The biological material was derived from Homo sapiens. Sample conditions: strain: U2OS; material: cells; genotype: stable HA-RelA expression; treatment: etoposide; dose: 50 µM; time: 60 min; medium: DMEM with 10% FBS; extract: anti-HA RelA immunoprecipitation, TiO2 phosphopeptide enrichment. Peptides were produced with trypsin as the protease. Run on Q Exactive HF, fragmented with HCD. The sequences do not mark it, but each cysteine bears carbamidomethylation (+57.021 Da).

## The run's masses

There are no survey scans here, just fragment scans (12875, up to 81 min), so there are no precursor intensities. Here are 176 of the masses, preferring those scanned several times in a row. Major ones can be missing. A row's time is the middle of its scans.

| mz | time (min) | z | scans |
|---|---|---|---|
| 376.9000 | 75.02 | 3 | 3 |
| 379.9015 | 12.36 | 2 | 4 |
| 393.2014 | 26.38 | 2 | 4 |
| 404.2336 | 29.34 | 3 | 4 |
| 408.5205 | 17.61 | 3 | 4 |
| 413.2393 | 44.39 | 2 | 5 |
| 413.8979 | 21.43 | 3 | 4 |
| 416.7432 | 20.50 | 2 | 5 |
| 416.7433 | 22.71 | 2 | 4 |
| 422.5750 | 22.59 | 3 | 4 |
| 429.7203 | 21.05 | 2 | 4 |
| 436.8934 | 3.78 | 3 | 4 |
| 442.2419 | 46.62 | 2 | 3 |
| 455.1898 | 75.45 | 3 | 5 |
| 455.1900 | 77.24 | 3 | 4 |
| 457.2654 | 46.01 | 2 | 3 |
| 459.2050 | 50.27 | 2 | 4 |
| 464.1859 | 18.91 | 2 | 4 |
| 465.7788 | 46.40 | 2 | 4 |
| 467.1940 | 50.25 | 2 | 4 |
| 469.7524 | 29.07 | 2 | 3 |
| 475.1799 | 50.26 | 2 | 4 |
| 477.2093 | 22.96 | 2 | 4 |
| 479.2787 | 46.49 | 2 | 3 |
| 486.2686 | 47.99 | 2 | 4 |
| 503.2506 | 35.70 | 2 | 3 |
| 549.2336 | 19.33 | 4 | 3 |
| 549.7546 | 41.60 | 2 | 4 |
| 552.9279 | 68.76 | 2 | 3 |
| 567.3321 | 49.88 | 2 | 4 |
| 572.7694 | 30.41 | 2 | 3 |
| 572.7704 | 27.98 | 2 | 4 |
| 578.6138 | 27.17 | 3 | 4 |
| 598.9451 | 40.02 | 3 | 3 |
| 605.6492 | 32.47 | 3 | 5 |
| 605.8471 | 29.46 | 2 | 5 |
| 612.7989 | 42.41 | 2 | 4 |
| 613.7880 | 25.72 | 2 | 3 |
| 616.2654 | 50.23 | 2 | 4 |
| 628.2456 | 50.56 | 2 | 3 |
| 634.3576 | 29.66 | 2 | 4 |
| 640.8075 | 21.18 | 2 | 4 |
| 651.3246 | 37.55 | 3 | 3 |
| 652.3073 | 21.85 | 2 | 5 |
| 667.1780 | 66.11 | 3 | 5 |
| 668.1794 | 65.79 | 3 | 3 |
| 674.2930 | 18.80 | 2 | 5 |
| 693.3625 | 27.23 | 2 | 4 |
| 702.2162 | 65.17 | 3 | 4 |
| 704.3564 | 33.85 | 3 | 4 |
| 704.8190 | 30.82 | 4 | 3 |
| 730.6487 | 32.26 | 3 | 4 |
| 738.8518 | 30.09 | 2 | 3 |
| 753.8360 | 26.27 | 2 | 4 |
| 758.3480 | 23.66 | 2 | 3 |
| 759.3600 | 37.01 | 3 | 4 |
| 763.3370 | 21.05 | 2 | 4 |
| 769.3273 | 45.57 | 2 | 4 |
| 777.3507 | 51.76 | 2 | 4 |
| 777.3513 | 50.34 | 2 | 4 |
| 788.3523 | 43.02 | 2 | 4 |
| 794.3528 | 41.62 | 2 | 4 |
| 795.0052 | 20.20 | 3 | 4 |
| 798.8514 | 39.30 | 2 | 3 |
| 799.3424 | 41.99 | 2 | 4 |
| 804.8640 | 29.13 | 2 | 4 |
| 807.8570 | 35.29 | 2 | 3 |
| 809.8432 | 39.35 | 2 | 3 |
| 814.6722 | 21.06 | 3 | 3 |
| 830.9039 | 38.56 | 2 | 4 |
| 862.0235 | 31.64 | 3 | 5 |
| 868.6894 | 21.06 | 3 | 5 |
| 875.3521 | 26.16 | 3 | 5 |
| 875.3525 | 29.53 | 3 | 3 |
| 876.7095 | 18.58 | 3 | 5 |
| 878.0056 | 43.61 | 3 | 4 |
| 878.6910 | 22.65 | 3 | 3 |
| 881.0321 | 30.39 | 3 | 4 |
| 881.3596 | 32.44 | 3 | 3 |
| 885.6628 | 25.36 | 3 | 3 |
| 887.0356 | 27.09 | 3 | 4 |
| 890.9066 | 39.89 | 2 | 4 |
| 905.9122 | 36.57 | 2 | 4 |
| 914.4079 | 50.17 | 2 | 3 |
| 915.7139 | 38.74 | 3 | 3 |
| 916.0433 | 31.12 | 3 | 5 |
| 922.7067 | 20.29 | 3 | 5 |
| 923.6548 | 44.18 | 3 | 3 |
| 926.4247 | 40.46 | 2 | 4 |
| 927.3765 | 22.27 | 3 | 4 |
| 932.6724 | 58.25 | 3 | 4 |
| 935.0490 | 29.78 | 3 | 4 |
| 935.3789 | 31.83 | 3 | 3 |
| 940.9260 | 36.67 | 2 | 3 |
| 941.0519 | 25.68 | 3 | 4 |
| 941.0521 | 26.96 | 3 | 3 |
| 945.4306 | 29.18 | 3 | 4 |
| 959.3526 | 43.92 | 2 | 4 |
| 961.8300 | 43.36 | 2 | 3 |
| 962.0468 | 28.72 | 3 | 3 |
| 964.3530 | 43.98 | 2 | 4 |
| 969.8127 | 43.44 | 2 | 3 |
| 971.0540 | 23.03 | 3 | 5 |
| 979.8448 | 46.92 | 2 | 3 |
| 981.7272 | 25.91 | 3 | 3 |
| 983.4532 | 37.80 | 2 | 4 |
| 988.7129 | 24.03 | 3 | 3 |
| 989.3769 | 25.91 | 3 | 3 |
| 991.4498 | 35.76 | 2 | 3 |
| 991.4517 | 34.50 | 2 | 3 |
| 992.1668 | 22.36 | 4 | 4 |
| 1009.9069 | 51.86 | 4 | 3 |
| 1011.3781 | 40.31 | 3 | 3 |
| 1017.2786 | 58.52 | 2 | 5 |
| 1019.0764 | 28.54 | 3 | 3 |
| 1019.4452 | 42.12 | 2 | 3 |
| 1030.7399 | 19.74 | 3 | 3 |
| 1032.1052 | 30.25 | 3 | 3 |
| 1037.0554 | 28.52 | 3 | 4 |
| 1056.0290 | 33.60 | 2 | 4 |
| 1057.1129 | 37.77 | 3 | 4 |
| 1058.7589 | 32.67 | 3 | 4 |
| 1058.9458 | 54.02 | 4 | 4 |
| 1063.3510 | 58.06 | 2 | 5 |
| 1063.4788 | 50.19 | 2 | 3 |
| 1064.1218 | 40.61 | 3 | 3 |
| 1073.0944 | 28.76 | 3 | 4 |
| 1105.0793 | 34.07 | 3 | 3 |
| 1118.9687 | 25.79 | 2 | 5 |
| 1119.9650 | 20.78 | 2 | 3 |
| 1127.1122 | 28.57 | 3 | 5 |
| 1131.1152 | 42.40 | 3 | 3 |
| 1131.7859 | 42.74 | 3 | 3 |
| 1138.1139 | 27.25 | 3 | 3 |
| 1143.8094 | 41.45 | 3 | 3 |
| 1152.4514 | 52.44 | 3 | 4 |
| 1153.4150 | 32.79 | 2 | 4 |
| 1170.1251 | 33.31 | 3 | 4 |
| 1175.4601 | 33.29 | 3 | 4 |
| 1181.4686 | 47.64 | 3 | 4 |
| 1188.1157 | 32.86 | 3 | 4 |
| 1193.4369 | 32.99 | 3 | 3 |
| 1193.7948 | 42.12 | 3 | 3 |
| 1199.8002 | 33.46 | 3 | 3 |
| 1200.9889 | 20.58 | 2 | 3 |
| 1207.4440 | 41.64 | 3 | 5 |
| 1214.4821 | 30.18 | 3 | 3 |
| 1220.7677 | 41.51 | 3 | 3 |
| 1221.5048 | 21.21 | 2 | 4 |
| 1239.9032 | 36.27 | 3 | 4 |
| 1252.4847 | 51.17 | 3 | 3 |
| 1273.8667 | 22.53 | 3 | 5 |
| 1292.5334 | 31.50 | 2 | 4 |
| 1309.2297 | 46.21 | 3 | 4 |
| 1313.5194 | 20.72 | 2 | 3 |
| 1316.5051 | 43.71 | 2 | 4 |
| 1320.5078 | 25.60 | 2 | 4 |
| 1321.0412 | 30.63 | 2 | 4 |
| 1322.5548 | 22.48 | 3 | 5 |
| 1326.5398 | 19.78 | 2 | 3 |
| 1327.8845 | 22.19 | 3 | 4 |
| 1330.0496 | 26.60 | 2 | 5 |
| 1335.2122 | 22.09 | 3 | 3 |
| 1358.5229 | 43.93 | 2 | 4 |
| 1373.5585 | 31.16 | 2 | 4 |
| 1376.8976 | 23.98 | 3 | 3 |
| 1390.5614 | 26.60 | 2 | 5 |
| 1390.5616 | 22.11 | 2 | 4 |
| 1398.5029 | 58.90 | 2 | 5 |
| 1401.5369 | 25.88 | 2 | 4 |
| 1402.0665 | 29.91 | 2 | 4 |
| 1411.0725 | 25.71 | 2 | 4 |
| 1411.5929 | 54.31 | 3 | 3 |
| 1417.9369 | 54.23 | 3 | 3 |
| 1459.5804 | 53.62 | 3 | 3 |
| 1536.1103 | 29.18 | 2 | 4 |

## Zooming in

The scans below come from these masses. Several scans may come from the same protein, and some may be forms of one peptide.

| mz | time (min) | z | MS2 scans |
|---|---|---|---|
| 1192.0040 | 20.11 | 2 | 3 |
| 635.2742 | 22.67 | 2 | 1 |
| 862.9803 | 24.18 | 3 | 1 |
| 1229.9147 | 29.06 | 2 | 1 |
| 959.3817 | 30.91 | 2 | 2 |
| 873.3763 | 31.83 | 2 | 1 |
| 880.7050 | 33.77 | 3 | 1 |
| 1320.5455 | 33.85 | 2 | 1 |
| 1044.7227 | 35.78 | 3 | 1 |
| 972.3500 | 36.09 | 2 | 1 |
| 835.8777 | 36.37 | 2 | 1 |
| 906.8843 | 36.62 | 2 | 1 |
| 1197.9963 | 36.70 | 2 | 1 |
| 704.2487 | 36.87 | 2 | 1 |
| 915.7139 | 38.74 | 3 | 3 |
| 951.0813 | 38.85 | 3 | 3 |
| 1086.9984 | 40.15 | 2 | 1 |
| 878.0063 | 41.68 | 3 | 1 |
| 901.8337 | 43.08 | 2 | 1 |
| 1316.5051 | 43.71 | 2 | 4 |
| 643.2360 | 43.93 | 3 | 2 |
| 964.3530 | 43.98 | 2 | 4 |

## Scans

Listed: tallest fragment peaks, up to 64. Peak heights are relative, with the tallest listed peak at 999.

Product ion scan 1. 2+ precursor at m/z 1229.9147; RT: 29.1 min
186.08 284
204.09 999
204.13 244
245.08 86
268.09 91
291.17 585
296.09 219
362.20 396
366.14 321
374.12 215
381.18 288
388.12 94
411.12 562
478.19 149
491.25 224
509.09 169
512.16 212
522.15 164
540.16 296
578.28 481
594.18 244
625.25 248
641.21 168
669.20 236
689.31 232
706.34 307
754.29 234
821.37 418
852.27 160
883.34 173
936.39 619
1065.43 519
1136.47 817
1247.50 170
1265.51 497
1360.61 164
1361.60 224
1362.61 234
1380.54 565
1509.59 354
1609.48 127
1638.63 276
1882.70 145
What each peak is: {"1136.47": "y11", "936.39": "y9", "291.17": "y3", "1380.54": "y13", "1065.43": "y10", "1265.51": "y12", "578.28": "y6", "821.37": "y8", "362.20": "y4", "1509.59": "y14", "706.34": "y7", "1638.63": "y15", "594.18": "b5-H3PO4", "204.13": "y2", "689.31": "y7-NH3", "491.25": "y5", "374.12": "internal EDE", "1247.50": "y12-H2O", "852.27": "b7-H3PO4", "1882.70": "y17", "245.08": "internal ED"}
Match: LS[Phospho]S[Phospho]EDEEEDEAEDDQSEASGK
Confidence: 0.99

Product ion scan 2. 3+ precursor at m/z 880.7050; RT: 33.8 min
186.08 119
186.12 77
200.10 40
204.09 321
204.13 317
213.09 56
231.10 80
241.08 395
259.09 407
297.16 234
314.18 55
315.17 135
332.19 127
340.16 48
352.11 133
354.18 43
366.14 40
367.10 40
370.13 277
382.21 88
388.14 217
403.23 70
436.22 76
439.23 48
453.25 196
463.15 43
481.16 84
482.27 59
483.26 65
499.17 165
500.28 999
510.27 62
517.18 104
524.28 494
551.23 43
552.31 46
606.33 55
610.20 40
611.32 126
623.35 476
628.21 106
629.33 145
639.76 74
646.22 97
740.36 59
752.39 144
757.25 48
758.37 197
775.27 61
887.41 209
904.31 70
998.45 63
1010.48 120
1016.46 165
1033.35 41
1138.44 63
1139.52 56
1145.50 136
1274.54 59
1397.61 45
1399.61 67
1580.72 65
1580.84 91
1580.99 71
What each peak is: {"500.28": "y5", "524.28": "b6-H3PO4", "623.35": "b7-H3PO4", "259.09": "internal EE", "241.08": "internal EE-H2O", "204.13": "y2", "370.13": "internal EEE-H2O", "297.16": "internal PAQ", "388.14": "internal EEE", "887.41": "y8", "758.37": "y7", "453.25": "b5-H3PO4", "1016.46": "y9", "629.33": "y6", "752.39": "b8-H3PO4", "1145.50": "y10", "315.17": "y6^2+", "332.19": "y3", "611.32": "y6-H2O", "1010.48": "b10-H3PO4", "517.18": "internal EEEE", "382.21": "b4-H3PO4", "231.10": "internal EE-CO", "186.12": "y2-H2O", "403.23": "y4", "483.26": "y5-NH3", "998.45": "y9-H2O", "1274.54": "y11", "740.36": "y7-H2O", "1139.52": "b11-H3PO4", "314.18": "y3-H2O", "1397.61": "b13-H3PO4", "354.18": "internal PAQG", "551.23": "b5", "367.10": "internal S[Phospho]QA", "200.10": "internal QA"}
Match: ALS[Phospho]QAAVEEEEEEEEEEEPAQGK
Confidence: 0.90

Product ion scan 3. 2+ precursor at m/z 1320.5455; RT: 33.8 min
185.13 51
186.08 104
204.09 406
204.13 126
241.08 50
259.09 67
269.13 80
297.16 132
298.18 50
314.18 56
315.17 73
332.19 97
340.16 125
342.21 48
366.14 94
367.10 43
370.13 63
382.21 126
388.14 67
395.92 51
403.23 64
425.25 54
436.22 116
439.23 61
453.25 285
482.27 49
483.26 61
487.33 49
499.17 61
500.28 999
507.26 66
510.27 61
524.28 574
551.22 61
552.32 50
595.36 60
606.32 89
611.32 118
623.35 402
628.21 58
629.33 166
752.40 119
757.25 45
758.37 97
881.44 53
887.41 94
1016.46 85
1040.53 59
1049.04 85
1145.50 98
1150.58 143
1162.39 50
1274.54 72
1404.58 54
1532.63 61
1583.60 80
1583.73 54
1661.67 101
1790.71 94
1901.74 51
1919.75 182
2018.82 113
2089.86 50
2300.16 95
The same neutral mass as scan 2, at another charge and at about the same time. Recurring here: that scan's y4, y5, y6, y7, y8, y9, y10 and y11.
What each peak is: {"500.28": "y5", "524.28": "b6-H3PO4", "623.35": "b7-H3PO4", "453.25": "b5-H3PO4", "1919.75": "y16", "629.33": "y6", "297.16": "internal PAQ", "382.21": "b4-H3PO4", "204.13": "y2", "752.40": "b8-H3PO4", "611.32": "y6-H2O", "2018.82": "y17", "1661.67": "y14", "1145.50": "y10", "758.37": "y7", "332.19": "y3", "1790.71": "y15", "887.41": "y8", "1016.46": "y9", "315.17": "y3-NH3", "1274.54": "y11", "388.14": "internal EEE", "259.09": "internal EE", "403.23": "y4", "370.13": "internal EEE-H2O", "551.22": "b5", "1532.63": "y13", "483.26": "y5-NH3", "314.18": "y3-H2O", "881.44": "b9-H3PO4", "1901.74": "y16-H2O", "185.13": "b2", "241.08": "internal EE-H2O", "2089.86": "y18", "367.10": "internal S[Phospho]QA"}
Match: ALS[Phospho]QAAVEEEEEEEEEEEPAQGK
Confidence: 0.99

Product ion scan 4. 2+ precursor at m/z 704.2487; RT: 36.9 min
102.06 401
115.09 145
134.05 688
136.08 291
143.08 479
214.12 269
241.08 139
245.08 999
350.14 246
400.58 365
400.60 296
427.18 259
What each peak is: {"245.08": "y2-H2O", "134.05": "y1", "143.08": "b2", "102.06": "imm(E)", "136.08": "imm(Y)", "214.12": "b3", "350.14": "internal AYD", "115.09": "a2"}
Match: AAAYDIS[Phospho]EDEED
Confidence: 0.70
Other possibilities: AAAY[Phospho]DISEDEED (0.20)
Too few site-determining ions to place the modification firmly.

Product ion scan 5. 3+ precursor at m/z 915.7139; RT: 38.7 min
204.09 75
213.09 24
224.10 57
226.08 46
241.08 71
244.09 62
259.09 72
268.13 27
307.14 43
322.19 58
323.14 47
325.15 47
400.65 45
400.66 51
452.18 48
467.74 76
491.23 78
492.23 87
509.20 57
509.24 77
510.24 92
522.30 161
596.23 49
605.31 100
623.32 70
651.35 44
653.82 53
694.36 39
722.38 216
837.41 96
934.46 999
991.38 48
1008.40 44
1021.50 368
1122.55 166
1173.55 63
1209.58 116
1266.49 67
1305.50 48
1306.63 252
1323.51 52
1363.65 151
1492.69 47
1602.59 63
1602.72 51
What each peak is: {"934.46": "y8", "1021.50": "y9", "1306.63": "y12", "722.38": "y6", "1122.55": "y10", "522.30": "y4", "1363.65": "y13", "1209.58": "y11", "837.41": "y7", "467.74": "y8^2+", "259.09": "internal EE", "241.08": "internal EE-H2O", "244.09": "internal NE", "322.19": "y2", "509.20": "b5-NH3", "653.82": "y12^2+", "596.23": "b6-NH3", "452.18": "b4-NH3", "323.14": "b3-NH3", "1492.69": "y14", "226.08": "internal NE-H2O", "651.35": "y5", "213.09": "internal PD"}
Match: QPNEGSSS[Phospho]QEEEGPSTSPDAESLFR
Confidence: 0.50
Other possibilities: QPNEGSS[Phospho]SQEEEGPSTSPDAESLFR (0.45)
Too few site-determining ions to place the modification firmly.

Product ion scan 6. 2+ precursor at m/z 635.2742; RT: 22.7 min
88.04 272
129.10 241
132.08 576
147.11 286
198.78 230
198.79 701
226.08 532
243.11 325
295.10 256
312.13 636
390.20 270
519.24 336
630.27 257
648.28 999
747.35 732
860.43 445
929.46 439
What each peak is: {"648.28": "y5", "747.35": "y6", "312.13": "b3-H3PO4", "226.08": "b2-NH3", "860.43": "y7", "929.46": "y8-H3PO4", "519.24": "y4", "243.11": "b2", "147.11": "y1", "390.20": "y3", "630.27": "y5-H2O", "129.10": "y1-H2O"}
Match: NQS[Phospho]LVEENEK
Confidence: 0.99

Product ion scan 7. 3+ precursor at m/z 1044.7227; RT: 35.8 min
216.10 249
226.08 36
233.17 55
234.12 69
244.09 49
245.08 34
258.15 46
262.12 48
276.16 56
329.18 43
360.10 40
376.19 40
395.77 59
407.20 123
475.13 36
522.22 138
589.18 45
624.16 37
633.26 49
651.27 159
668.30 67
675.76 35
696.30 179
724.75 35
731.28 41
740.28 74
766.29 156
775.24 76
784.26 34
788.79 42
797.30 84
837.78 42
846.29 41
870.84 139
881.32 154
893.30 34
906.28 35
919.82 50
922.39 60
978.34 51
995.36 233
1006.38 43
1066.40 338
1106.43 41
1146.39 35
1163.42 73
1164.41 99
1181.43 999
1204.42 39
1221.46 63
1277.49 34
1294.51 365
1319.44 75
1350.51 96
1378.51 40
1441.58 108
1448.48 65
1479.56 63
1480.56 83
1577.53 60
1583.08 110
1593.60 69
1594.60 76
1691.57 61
What each peak is: {"1181.43": "y10", "1294.51": "y11", "1066.40": "y9", "216.10": "b2", "995.36": "y8", "696.30": "b6", "651.27": "y5", "766.29": "y6", "881.32": "y7", "870.84": "b15-H3PO4^2+", "522.22": "y4", "407.20": "y3", "1441.58": "y12", "1164.41": "y10-NH3", "1350.51": "b12-H3PO4", "797.30": "b14-H3PO4^2+", "1480.56": "b13-H3PO4 13C", "1594.60": "b14-H3PO4 13C", "1319.44": "b11", "740.28": "b13-H3PO4^2+", "1163.42": "y10-H2O", "234.12": "internal NF-CO", "1593.60": "b14-H3PO4", "668.30": "a6", "1448.48": "b12", "1221.46": "b11-H3PO4", "1479.56": "b13-H3PO4", "1691.57": "b14", "1577.53": "b13", "922.39": "b8", "276.16": "y2", "978.34": "y8-NH3", "919.82": "b15^2+", "244.09": "internal EN", "633.26": "y5-H2O", "262.12": "internal NF", "258.15": "y2-H2O", "329.18": "b3", "837.78": "b14-NH3^2+", "846.29": "b14^2+", "1106.43": "b10-H3PO4", "360.10": "internal DDE", "376.19": "internal FID", "1204.42": "b10", "624.16": "internal PES[Phospho]DD", "475.13": "internal DDED", "226.08": "internal EN-H2O", "675.76": "b12-H3PO4^2+", "724.75": "b12^2+", "1277.49": "y11-NH3", "245.08": "internal DE"}
Match: SQLDDHPES[Phospho]DDEENFIDANDDEDMEK
Confidence: 0.99

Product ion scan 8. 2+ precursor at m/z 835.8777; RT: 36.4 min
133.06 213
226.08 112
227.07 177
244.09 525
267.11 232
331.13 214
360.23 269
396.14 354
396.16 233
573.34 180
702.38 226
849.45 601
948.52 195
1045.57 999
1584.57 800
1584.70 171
What each peak is: {"1045.57": "y9", "849.45": "y7", "244.09": "b2", "360.23": "y3", "702.38": "y6", "331.13": "b3", "948.52": "y8", "573.34": "y5", "227.07": "b2-NH3", "226.08": "b2-H2O"}
Match: DQSS[Phospho]QPVFENVNVK
Confidence: 0.90
Other possibilities: DQS[Phospho]SQPVFENVNVK (0.10)
Too few site-determining ions to place the modification firmly.

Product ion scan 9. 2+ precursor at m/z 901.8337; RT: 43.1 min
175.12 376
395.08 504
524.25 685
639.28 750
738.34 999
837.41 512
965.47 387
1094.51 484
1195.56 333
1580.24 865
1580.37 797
What each peak is: {"738.34": "y6", "639.28": "y5", "524.25": "y4", "837.41": "y7", "1094.51": "y9", "965.47": "y8", "175.12": "y1", "1195.56": "y10"}
Match: SS[Phospho]GS[Phospho]ETEQVVDFSDR
Confidence: 0.40
Other possibilities: S[Phospho]SGS[Phospho]ETEQVVDFSDR (0.30); S[Phospho]S[Phospho]GSETEQVVDFSDR (0.25)
Too few site-determining ions to place the modification firmly.

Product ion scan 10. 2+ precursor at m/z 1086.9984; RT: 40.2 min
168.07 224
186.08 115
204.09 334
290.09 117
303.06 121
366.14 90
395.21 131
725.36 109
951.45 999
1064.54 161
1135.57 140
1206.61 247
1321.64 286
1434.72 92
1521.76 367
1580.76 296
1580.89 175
What each peak is: {"951.45": "y8", "1521.76": "y14", "1321.64": "y12", "1206.61": "y11", "1064.54": "y9", "1135.57": "y10", "725.36": "y6", "1434.72": "y13"}
Match: NSSS[Phospho]PVSLDAALPESSNVYR
Confidence: 0.60
Other possibilities: NSS[Phospho]SPVSLDAALPESSNVYR (0.15); NS[Phospho]SSPVSLDAALPESSNVYR (0.15)
Too few site-determining ions to place the modification firmly.

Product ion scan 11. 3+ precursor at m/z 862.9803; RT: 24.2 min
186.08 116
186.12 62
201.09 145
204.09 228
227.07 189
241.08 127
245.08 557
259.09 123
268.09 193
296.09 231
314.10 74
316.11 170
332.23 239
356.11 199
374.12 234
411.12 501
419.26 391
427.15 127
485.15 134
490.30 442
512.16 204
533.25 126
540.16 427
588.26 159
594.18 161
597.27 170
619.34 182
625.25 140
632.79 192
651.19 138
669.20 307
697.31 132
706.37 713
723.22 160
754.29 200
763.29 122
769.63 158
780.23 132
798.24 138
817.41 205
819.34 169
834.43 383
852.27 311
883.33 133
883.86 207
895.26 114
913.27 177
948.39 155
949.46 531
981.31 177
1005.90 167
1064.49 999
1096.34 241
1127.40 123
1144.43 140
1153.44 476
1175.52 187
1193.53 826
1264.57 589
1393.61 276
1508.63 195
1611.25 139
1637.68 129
Compared with scan 1, this peptide measures about 128.10 Da heavier. Moved by the same mass: that scan's y2 to 332.23 (y3 here), y3 to 419.26 (y4 here), y4 to 490.30 (y5 here), y5 to 619.34 (y6 here), y6 to 706.37 (y7 here).
What each peak is: {"1064.49": "y10", "1193.53": "y11", "706.37": "y7", "1264.57": "y12", "245.08": "internal ED", "949.46": "y9", "490.30": "y5", "419.26": "y4", "834.43": "y8", "852.27": "b7-H3PO4", "1393.61": "y13", "1096.34": "b9-H3PO4", "332.23": "y3", "374.12": "internal EDE", "883.86": "y16^2+", "817.41": "y8-NH3", "356.11": "internal EDE-H2O", "1508.63": "y14", "632.79": "y12^2+", "227.07": "internal ED-H2O", "1175.52": "y11-H2O", "619.34": "y6", "981.31": "b8-H3PO4", "597.27": "y11^2+", "316.11": "internal DEA", "819.34": "y15^2+", "1005.90": "y18^2+", "594.18": "b5-H3PO4", "723.22": "b6-H3PO4", "588.26": "y11-H2O^2+", "948.39": "y17^2+", "201.09": "internal EA", "697.31": "y13^2+", "1637.68": "y15", "241.08": "internal EE-H2O", "259.09": "internal EE", "186.12": "internal GK"}
Match: LS[Phospho]S[Phospho]EDEEEDEAEDDQSEASGKK
Confidence: 0.99

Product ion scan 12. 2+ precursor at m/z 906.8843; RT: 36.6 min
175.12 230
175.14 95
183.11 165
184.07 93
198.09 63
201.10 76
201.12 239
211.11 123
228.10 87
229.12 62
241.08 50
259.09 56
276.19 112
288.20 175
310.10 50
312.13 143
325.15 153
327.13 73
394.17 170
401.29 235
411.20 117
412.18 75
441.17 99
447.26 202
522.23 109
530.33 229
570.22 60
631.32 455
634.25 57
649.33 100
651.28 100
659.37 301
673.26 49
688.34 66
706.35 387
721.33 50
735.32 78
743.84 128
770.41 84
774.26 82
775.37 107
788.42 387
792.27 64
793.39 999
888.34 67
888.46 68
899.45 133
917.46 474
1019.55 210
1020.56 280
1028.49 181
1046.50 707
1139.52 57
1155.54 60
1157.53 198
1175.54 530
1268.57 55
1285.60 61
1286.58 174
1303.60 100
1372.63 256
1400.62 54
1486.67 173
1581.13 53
What each peak is: {"1046.50": "y8", "1175.54": "y9", "917.46": "y7", "788.42": "y6", "659.37": "y5", "1372.63": "y11-H3PO4", "201.12": "a2", "401.29": "y3", "175.12": "y1", "530.33": "y4", "1157.53": "y9-H2O", "1028.49": "y8-H2O", "288.20": "y2", "1286.58": "y10-NH3", "1486.67": "y12-H3PO4", "325.15": "b3-H2O", "899.45": "y7-H2O", "743.84": "y12-H3PO4^2+", "211.11": "b2-H2O", "1303.60": "y10", "770.41": "y6-H2O", "412.18": "b4-H3PO4", "229.12": "b2", "1285.60": "y10-H2O", "259.09": "internal EE", "241.08": "internal EE-H2O"}
Match: EVNS[Phospho]QEEEEEELLR
Confidence: 0.99

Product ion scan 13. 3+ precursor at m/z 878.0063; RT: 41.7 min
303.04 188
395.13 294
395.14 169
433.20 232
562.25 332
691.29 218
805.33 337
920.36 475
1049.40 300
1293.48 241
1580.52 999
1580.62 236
What each peak is: {"920.36": "y7", "805.33": "y6", "562.25": "y4", "1049.40": "y8", "1293.48": "y10", "433.20": "y3", "691.29": "y5"}
Match: GDS[Phospho]IEEILADSEDEEDNEEEER
Confidence: 0.55
Other possibilities: GDSIEEILADS[Phospho]EDEEDNEEEER (0.30)
Too few site-determining ions to place the modification firmly.

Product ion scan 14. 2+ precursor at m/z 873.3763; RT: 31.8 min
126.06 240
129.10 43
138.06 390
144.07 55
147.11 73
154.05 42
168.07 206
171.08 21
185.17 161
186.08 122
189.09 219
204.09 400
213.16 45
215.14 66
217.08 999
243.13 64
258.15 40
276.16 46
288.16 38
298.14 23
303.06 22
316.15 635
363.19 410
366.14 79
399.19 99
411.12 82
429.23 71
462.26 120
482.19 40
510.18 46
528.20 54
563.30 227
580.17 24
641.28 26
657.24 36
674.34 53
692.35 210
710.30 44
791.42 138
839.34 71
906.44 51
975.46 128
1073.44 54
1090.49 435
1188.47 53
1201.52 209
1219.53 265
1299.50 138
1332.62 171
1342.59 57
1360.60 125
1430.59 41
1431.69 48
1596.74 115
What each peak is: {"217.08": "b2", "316.15": "b3", "1090.49": "y10-H3PO4", "363.19": "y3", "1219.53": "y11-H3PO4", "563.30": "y5", "189.09": "a2", "692.35": "y6", "1332.62": "y12-H3PO4", "185.17": "internal VI-CO", "791.42": "y7", "1299.50": "y11-H2O", "975.46": "y9-H3PO4", "462.26": "y4", "147.11": "y1", "429.23": "b4", "215.14": "internal IE-CO", "243.13": "internal IE", "1073.44": "y9", "1188.47": "y10", "674.34": "y6-H2O", "906.44": "y8", "1431.69": "y13-H3PO4", "276.16": "y2", "213.16": "internal VI", "129.10": "y1-H2O", "1430.59": "y12", "258.15": "y2-H2O", "288.16": "a3", "298.14": "b3-H2O"}
Match: SEVIEDS[Phospho]DVETVSEK
Confidence: 0.99

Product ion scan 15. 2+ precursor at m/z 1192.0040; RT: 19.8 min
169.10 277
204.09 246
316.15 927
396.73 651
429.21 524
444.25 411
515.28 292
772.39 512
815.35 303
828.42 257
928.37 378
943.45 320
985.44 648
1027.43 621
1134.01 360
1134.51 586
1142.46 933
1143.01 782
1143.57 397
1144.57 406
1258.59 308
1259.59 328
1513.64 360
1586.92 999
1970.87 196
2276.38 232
What each peak is: {"1142.46": "b12-H3PO4", "316.15": "y3", "1143.01": "precursor-H3PO4^2+", "985.44": "b21-H3PO4^2+", "1027.43": "b11-H3PO4", "429.21": "b5", "772.39": "y8", "444.25": "y4", "1144.57": "y12 13C", "1143.57": "y12", "928.37": "b10-H3PO4", "1513.64": "b16-H3PO4", "1259.59": "y13 13C", "1258.59": "y13", "515.28": "y5", "169.10": "b2-NH3"}
Match: KGAGDGS[Phospho]DEEVDGKADGAEAKPAE
Confidence: 0.90

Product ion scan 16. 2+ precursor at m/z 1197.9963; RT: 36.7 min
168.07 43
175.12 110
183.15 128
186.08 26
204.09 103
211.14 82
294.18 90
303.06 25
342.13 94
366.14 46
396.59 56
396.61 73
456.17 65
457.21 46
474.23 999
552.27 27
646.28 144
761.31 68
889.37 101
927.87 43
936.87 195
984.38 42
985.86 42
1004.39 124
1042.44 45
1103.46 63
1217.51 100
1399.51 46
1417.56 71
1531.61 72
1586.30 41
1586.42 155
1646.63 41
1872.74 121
What each peak is: {"474.23": "y4", "936.87": "y17-H3PO4^2+", "646.28": "y6", "183.15": "internal PL-CO", "1004.39": "y9", "1872.74": "y17-H3PO4", "175.12": "y1", "889.37": "y8", "1217.51": "y11", "342.13": "internal PED", "294.18": "b3-H2O", "211.14": "internal PL", "1531.61": "y14-H3PO4", "1417.56": "y13-H3PO4", "761.31": "y7", "456.17": "internal PEDN", "1103.46": "y10", "457.21": "y4-NH3", "985.86": "y17^2+", "1646.63": "y15-H3PO4", "552.27": "internal PLPED"}
Match: LTPLPEDNS[Phospho]MNVDQDGDPSDR
Confidence: 0.99

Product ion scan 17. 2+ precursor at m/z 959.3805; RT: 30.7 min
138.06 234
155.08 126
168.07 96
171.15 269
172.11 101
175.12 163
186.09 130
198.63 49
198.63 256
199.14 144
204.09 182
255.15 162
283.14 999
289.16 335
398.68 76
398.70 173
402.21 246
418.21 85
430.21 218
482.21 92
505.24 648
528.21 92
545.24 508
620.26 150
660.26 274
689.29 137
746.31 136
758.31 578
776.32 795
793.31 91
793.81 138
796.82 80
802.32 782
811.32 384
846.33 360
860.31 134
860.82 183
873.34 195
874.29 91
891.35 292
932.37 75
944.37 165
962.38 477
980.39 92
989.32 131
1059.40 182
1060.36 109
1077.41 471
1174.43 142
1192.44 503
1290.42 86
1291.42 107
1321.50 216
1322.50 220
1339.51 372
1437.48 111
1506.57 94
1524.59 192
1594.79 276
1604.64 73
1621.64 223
What each peak is: {"283.14": "internal PGQ", "776.32": "y7-H3PO4", "505.24": "y4", "545.24": "internal PGQFD", "1192.44": "y11-H3PO4", "962.38": "y9-H3PO4", "1077.41": "y10-H3PO4", "811.32": "y15-H3PO4^2+", "1339.51": "y12-H3PO4", "289.16": "y2", "891.35": "y8-H3PO4", "660.26": "internal PGQFDD", "171.15": "a2", "1621.64": "y15-H3PO4", "430.21": "internal PGQF", "1524.59": "y14-H3PO4", "860.82": "y15^2+ 13C", "175.12": "y1", "620.26": "y5", "199.14": "b2", "689.29": "y6-H3PO4", "860.31": "y15^2+", "989.32": "y8", "186.09": "internal GQ", "155.08": "internal PG", "1437.48": "y12", "1060.36": "y9", "1291.42": "y11 13C", "874.29": "y7", "1290.42": "y11", "418.21": "y3"}
Match: VVPGQFDDADSS[Phospho]DSENR
Confidence: 0.95

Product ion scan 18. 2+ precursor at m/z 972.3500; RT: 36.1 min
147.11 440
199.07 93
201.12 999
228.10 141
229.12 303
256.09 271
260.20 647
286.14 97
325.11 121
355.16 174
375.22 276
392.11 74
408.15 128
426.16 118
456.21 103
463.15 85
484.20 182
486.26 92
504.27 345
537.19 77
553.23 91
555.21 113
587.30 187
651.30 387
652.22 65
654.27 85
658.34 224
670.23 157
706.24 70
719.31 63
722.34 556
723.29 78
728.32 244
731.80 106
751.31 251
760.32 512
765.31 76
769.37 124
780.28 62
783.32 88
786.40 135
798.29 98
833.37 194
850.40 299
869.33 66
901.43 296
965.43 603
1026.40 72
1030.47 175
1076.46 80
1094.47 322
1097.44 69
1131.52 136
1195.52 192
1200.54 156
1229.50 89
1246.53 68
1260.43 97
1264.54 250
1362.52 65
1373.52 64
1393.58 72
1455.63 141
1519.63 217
What each peak is: {"201.12": "a2", "260.20": "y2", "965.43": "y8", "722.34": "y6", "147.11": "y1", "651.30": "y5", "504.27": "y4", "1094.47": "y9", "229.12": "b2", "850.40": "y7", "901.43": "y8-CH4SO", "375.22": "y3", "1264.54": "y11-H3PO4", "658.34": "y6-CH4SO", "833.37": "y7-NH3", "1195.52": "y10", "587.30": "y5-CH4SO", "484.20": "b5-H3PO4", "1030.47": "y9-CH4SO", "355.16": "b4-H3PO4", "1131.52": "y10-CH4SO", "786.40": "y7-CH4SO", "286.14": "b3", "486.26": "y4-H2O", "463.15": "internal AM[Oxidation]ED", "1076.46": "y9-H2O", "392.11": "internal M[Oxidation]ED", "1393.58": "y12-H3PO4", "1362.52": "y11"}
Match: DIGS[Phospho]ES[Phospho]TEDQAM[Oxidation]EDIK
Confidence: 0.98

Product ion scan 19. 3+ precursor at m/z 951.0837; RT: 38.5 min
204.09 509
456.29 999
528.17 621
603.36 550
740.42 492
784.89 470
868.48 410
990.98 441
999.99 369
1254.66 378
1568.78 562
What each peak is: {"456.29": "y4", "528.17": "b7-H3PO4", "1568.78": "y15", "603.36": "y5", "740.42": "y6", "784.89": "y15^2+", "868.48": "y7", "1254.66": "y11"}
Match: S[Phospho]GGDGGDEVEGSGVGAGEGETVQHFPLAR
Confidence: 0.65
Other possibilities: SGGDGGDEVEGS[Phospho]GVGAGEGETVQHFPLAR (0.20)
Too few site-determining ions to place the modification firmly.

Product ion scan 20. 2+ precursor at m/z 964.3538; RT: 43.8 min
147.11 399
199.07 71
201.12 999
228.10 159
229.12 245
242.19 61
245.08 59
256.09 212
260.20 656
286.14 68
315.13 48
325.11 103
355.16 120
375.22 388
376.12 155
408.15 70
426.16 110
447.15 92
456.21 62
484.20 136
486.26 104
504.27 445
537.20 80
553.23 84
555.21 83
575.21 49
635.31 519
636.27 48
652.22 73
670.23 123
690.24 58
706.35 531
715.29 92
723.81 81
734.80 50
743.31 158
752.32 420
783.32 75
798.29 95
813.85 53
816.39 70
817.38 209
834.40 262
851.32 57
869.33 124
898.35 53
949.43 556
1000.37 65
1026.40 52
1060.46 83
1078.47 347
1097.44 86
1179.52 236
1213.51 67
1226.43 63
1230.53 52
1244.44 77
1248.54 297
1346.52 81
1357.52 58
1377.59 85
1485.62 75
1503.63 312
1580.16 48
Relative to scan 18, the neutral mass is about 15.99 Da lighter. Recurring here: that scan's b2, b3, y1, y2, y3 and y4. Moved by the same mass: that scan's y5 to 635.31, y6 to 706.35, y7 to 834.40, y8 to 949.43, y9 to 1078.47.
What each peak is: {"201.12": "a2", "260.20": "y2", "949.43": "y8", "706.35": "y6", "635.31": "y5", "504.27": "y4", "147.11": "y1", "375.22": "y3", "1078.47": "y9", "1248.54": "y11-H3PO4", "834.40": "y7", "229.12": "b2", "1179.52": "y10", "817.38": "y7-NH3", "376.12": "internal MED", "484.20": "b5-H3PO4", "355.16": "b4-H3PO4", "486.26": "y4-H2O", "447.15": "internal AMED", "1377.59": "y12-H3PO4", "1060.46": "y9-H2O", "1346.52": "y11", "816.39": "y7-H2O", "286.14": "b3", "242.19": "y2-H2O", "245.08": "internal ED", "315.13": "internal DQA"}
Match: DIGS[Phospho]ES[Phospho]TEDQAMEDIK
Confidence: 0.98

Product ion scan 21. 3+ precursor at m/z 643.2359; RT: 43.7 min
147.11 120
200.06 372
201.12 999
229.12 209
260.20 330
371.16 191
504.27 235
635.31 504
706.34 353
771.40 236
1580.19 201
What each peak is: {"201.12": "a2", "635.31": "y5", "706.34": "y6", "260.20": "y2", "504.27": "y4", "229.12": "b2", "147.11": "y1"}
Match: DIGS[Phospho]ES[Phospho]TEDQAMEDIK
Confidence: 0.45
Other possibilities: DIGSES[Phospho]T[Phospho]EDQAMEDIK (0.25); DIGS[Phospho]EST[Phospho]EDQAMEDIK (0.20)
Too few site-determining ions to place the modification firmly.

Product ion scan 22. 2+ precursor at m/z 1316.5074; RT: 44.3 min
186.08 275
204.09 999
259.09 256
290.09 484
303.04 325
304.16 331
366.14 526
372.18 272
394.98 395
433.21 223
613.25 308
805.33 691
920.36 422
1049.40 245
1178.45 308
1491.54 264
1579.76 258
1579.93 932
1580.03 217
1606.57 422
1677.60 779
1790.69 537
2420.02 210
What each peak is: {"1677.60": "y14-H3PO4", "805.33": "y6", "1790.69": "y15-H3PO4", "920.36": "y7", "1606.57": "y13-H3PO4", "304.16": "y2", "613.25": "b6-H2O", "1178.45": "y9", "372.18": "internal IEE", "1491.54": "y12-H3PO4", "259.09": "internal EE", "1049.40": "y8", "433.21": "y3"}
Match: GDSIEEILADS[Phospho]EDEEDNEEEER
Confidence: 0.90

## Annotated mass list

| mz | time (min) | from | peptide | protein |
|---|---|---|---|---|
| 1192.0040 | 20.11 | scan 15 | KGAGDGS[Phospho]DEEVDGKADGAEAKPAE | MYH9 |
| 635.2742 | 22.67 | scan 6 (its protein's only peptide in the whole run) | NQS[Phospho]LVEENEK | KIF4A (or a close relative) (rests on one peptide) |
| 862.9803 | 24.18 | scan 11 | LS[Phospho]S[Phospho]EDEEEDEAEDDQSEASGKK | NGDN |
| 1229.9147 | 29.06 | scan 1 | LS[Phospho]S[Phospho]EDEEEDEAEDDQSEASGK | NGDN |
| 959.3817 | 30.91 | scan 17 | VVPGQFDDADSS[Phospho]DSENR | RIOK1 |
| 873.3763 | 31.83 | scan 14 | SEVIEDS[Phospho]DVETVSEK | ESCO2 |
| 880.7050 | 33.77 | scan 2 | ALS[Phospho]QAAVEEEEEEEEEEEPAQGK | RRP12 |
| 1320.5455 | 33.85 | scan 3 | ALS[Phospho]QAAVEEEEEEEEEEEPAQGK | RRP12 |
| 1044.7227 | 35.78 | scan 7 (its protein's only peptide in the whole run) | SQLDDHPES[Phospho]DDEENFIDANDDEDMEK | CEBPZ (rests on one peptide) |
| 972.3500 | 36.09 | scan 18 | DIGS[Phospho]ES[Phospho]TEDQAM[Oxidation]EDIK | CSN1S1 of Bos taurus, a contaminant |
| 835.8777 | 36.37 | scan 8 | DQSS[Phospho]QPVFENVNVK (site uncertain) | UIMC1 |
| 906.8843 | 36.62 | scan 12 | EVNS[Phospho]QEEEEEELLR | UIMC1 |
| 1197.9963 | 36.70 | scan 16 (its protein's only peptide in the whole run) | LTPLPEDNS[Phospho]MNVDQDGDPSDR | PRKDC (rests on one peptide) |
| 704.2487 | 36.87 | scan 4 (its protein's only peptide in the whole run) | AAAYDIS[Phospho]EDEED (site uncertain) | PCYT1A (rests on one peptide) |
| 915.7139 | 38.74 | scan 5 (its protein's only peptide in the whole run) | QPNEGSSS[Phospho]QEEEGPSTSPDAESLFR (site uncertain) | MAGEA4 (rests on one peptide) |
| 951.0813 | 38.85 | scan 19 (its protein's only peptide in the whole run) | S[Phospho]GGDGGDEVEGSGVGAGEGETVQHFPLAR (site uncertain) | ZBTB10 (rests on one peptide) |
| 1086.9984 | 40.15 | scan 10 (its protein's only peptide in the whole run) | NSSS[Phospho]PVSLDAALPESSNVYR (site uncertain) | USP54 (rests on one peptide) |
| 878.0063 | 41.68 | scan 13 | GDS[Phospho]IEEILADSEDEEDNEEEER (site uncertain) | RRP12 |
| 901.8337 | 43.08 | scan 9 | SS[Phospho]GS[Phospho]ETEQVVDFSDR (site uncertain) | KAT7 |
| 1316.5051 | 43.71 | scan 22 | GDSIEEILADS[Phospho]EDEEDNEEEER | RRP12 |
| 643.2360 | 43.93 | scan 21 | DIGS[Phospho]ES[Phospho]TEDQAMEDIK (site uncertain) | CSN1S1 of Bos taurus, a contaminant |
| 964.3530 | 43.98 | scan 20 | DIGS[Phospho]ES[Phospho]TEDQAMEDIK | CSN1S1 of Bos taurus, a contaminant |

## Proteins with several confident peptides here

- Scans 1 and 11: 2 peptides of Neuroguidin (NGDN, Q8NEJ9). These scans cover residues 141-162 of its 315 residues.
- Scans 2, 3, 13 and 22: 2 peptides of RRP12-like protein (RRP12, Q5JTH9). These scans cover residues 1047-1091 of its 1297 residues.
- Scans 8 and 12: 2 peptides of BRCA1-A complex subunit RAP80 (UIMC1, Q96RL1). These scans cover residues 98-111 and 202-215 of its 719 residues.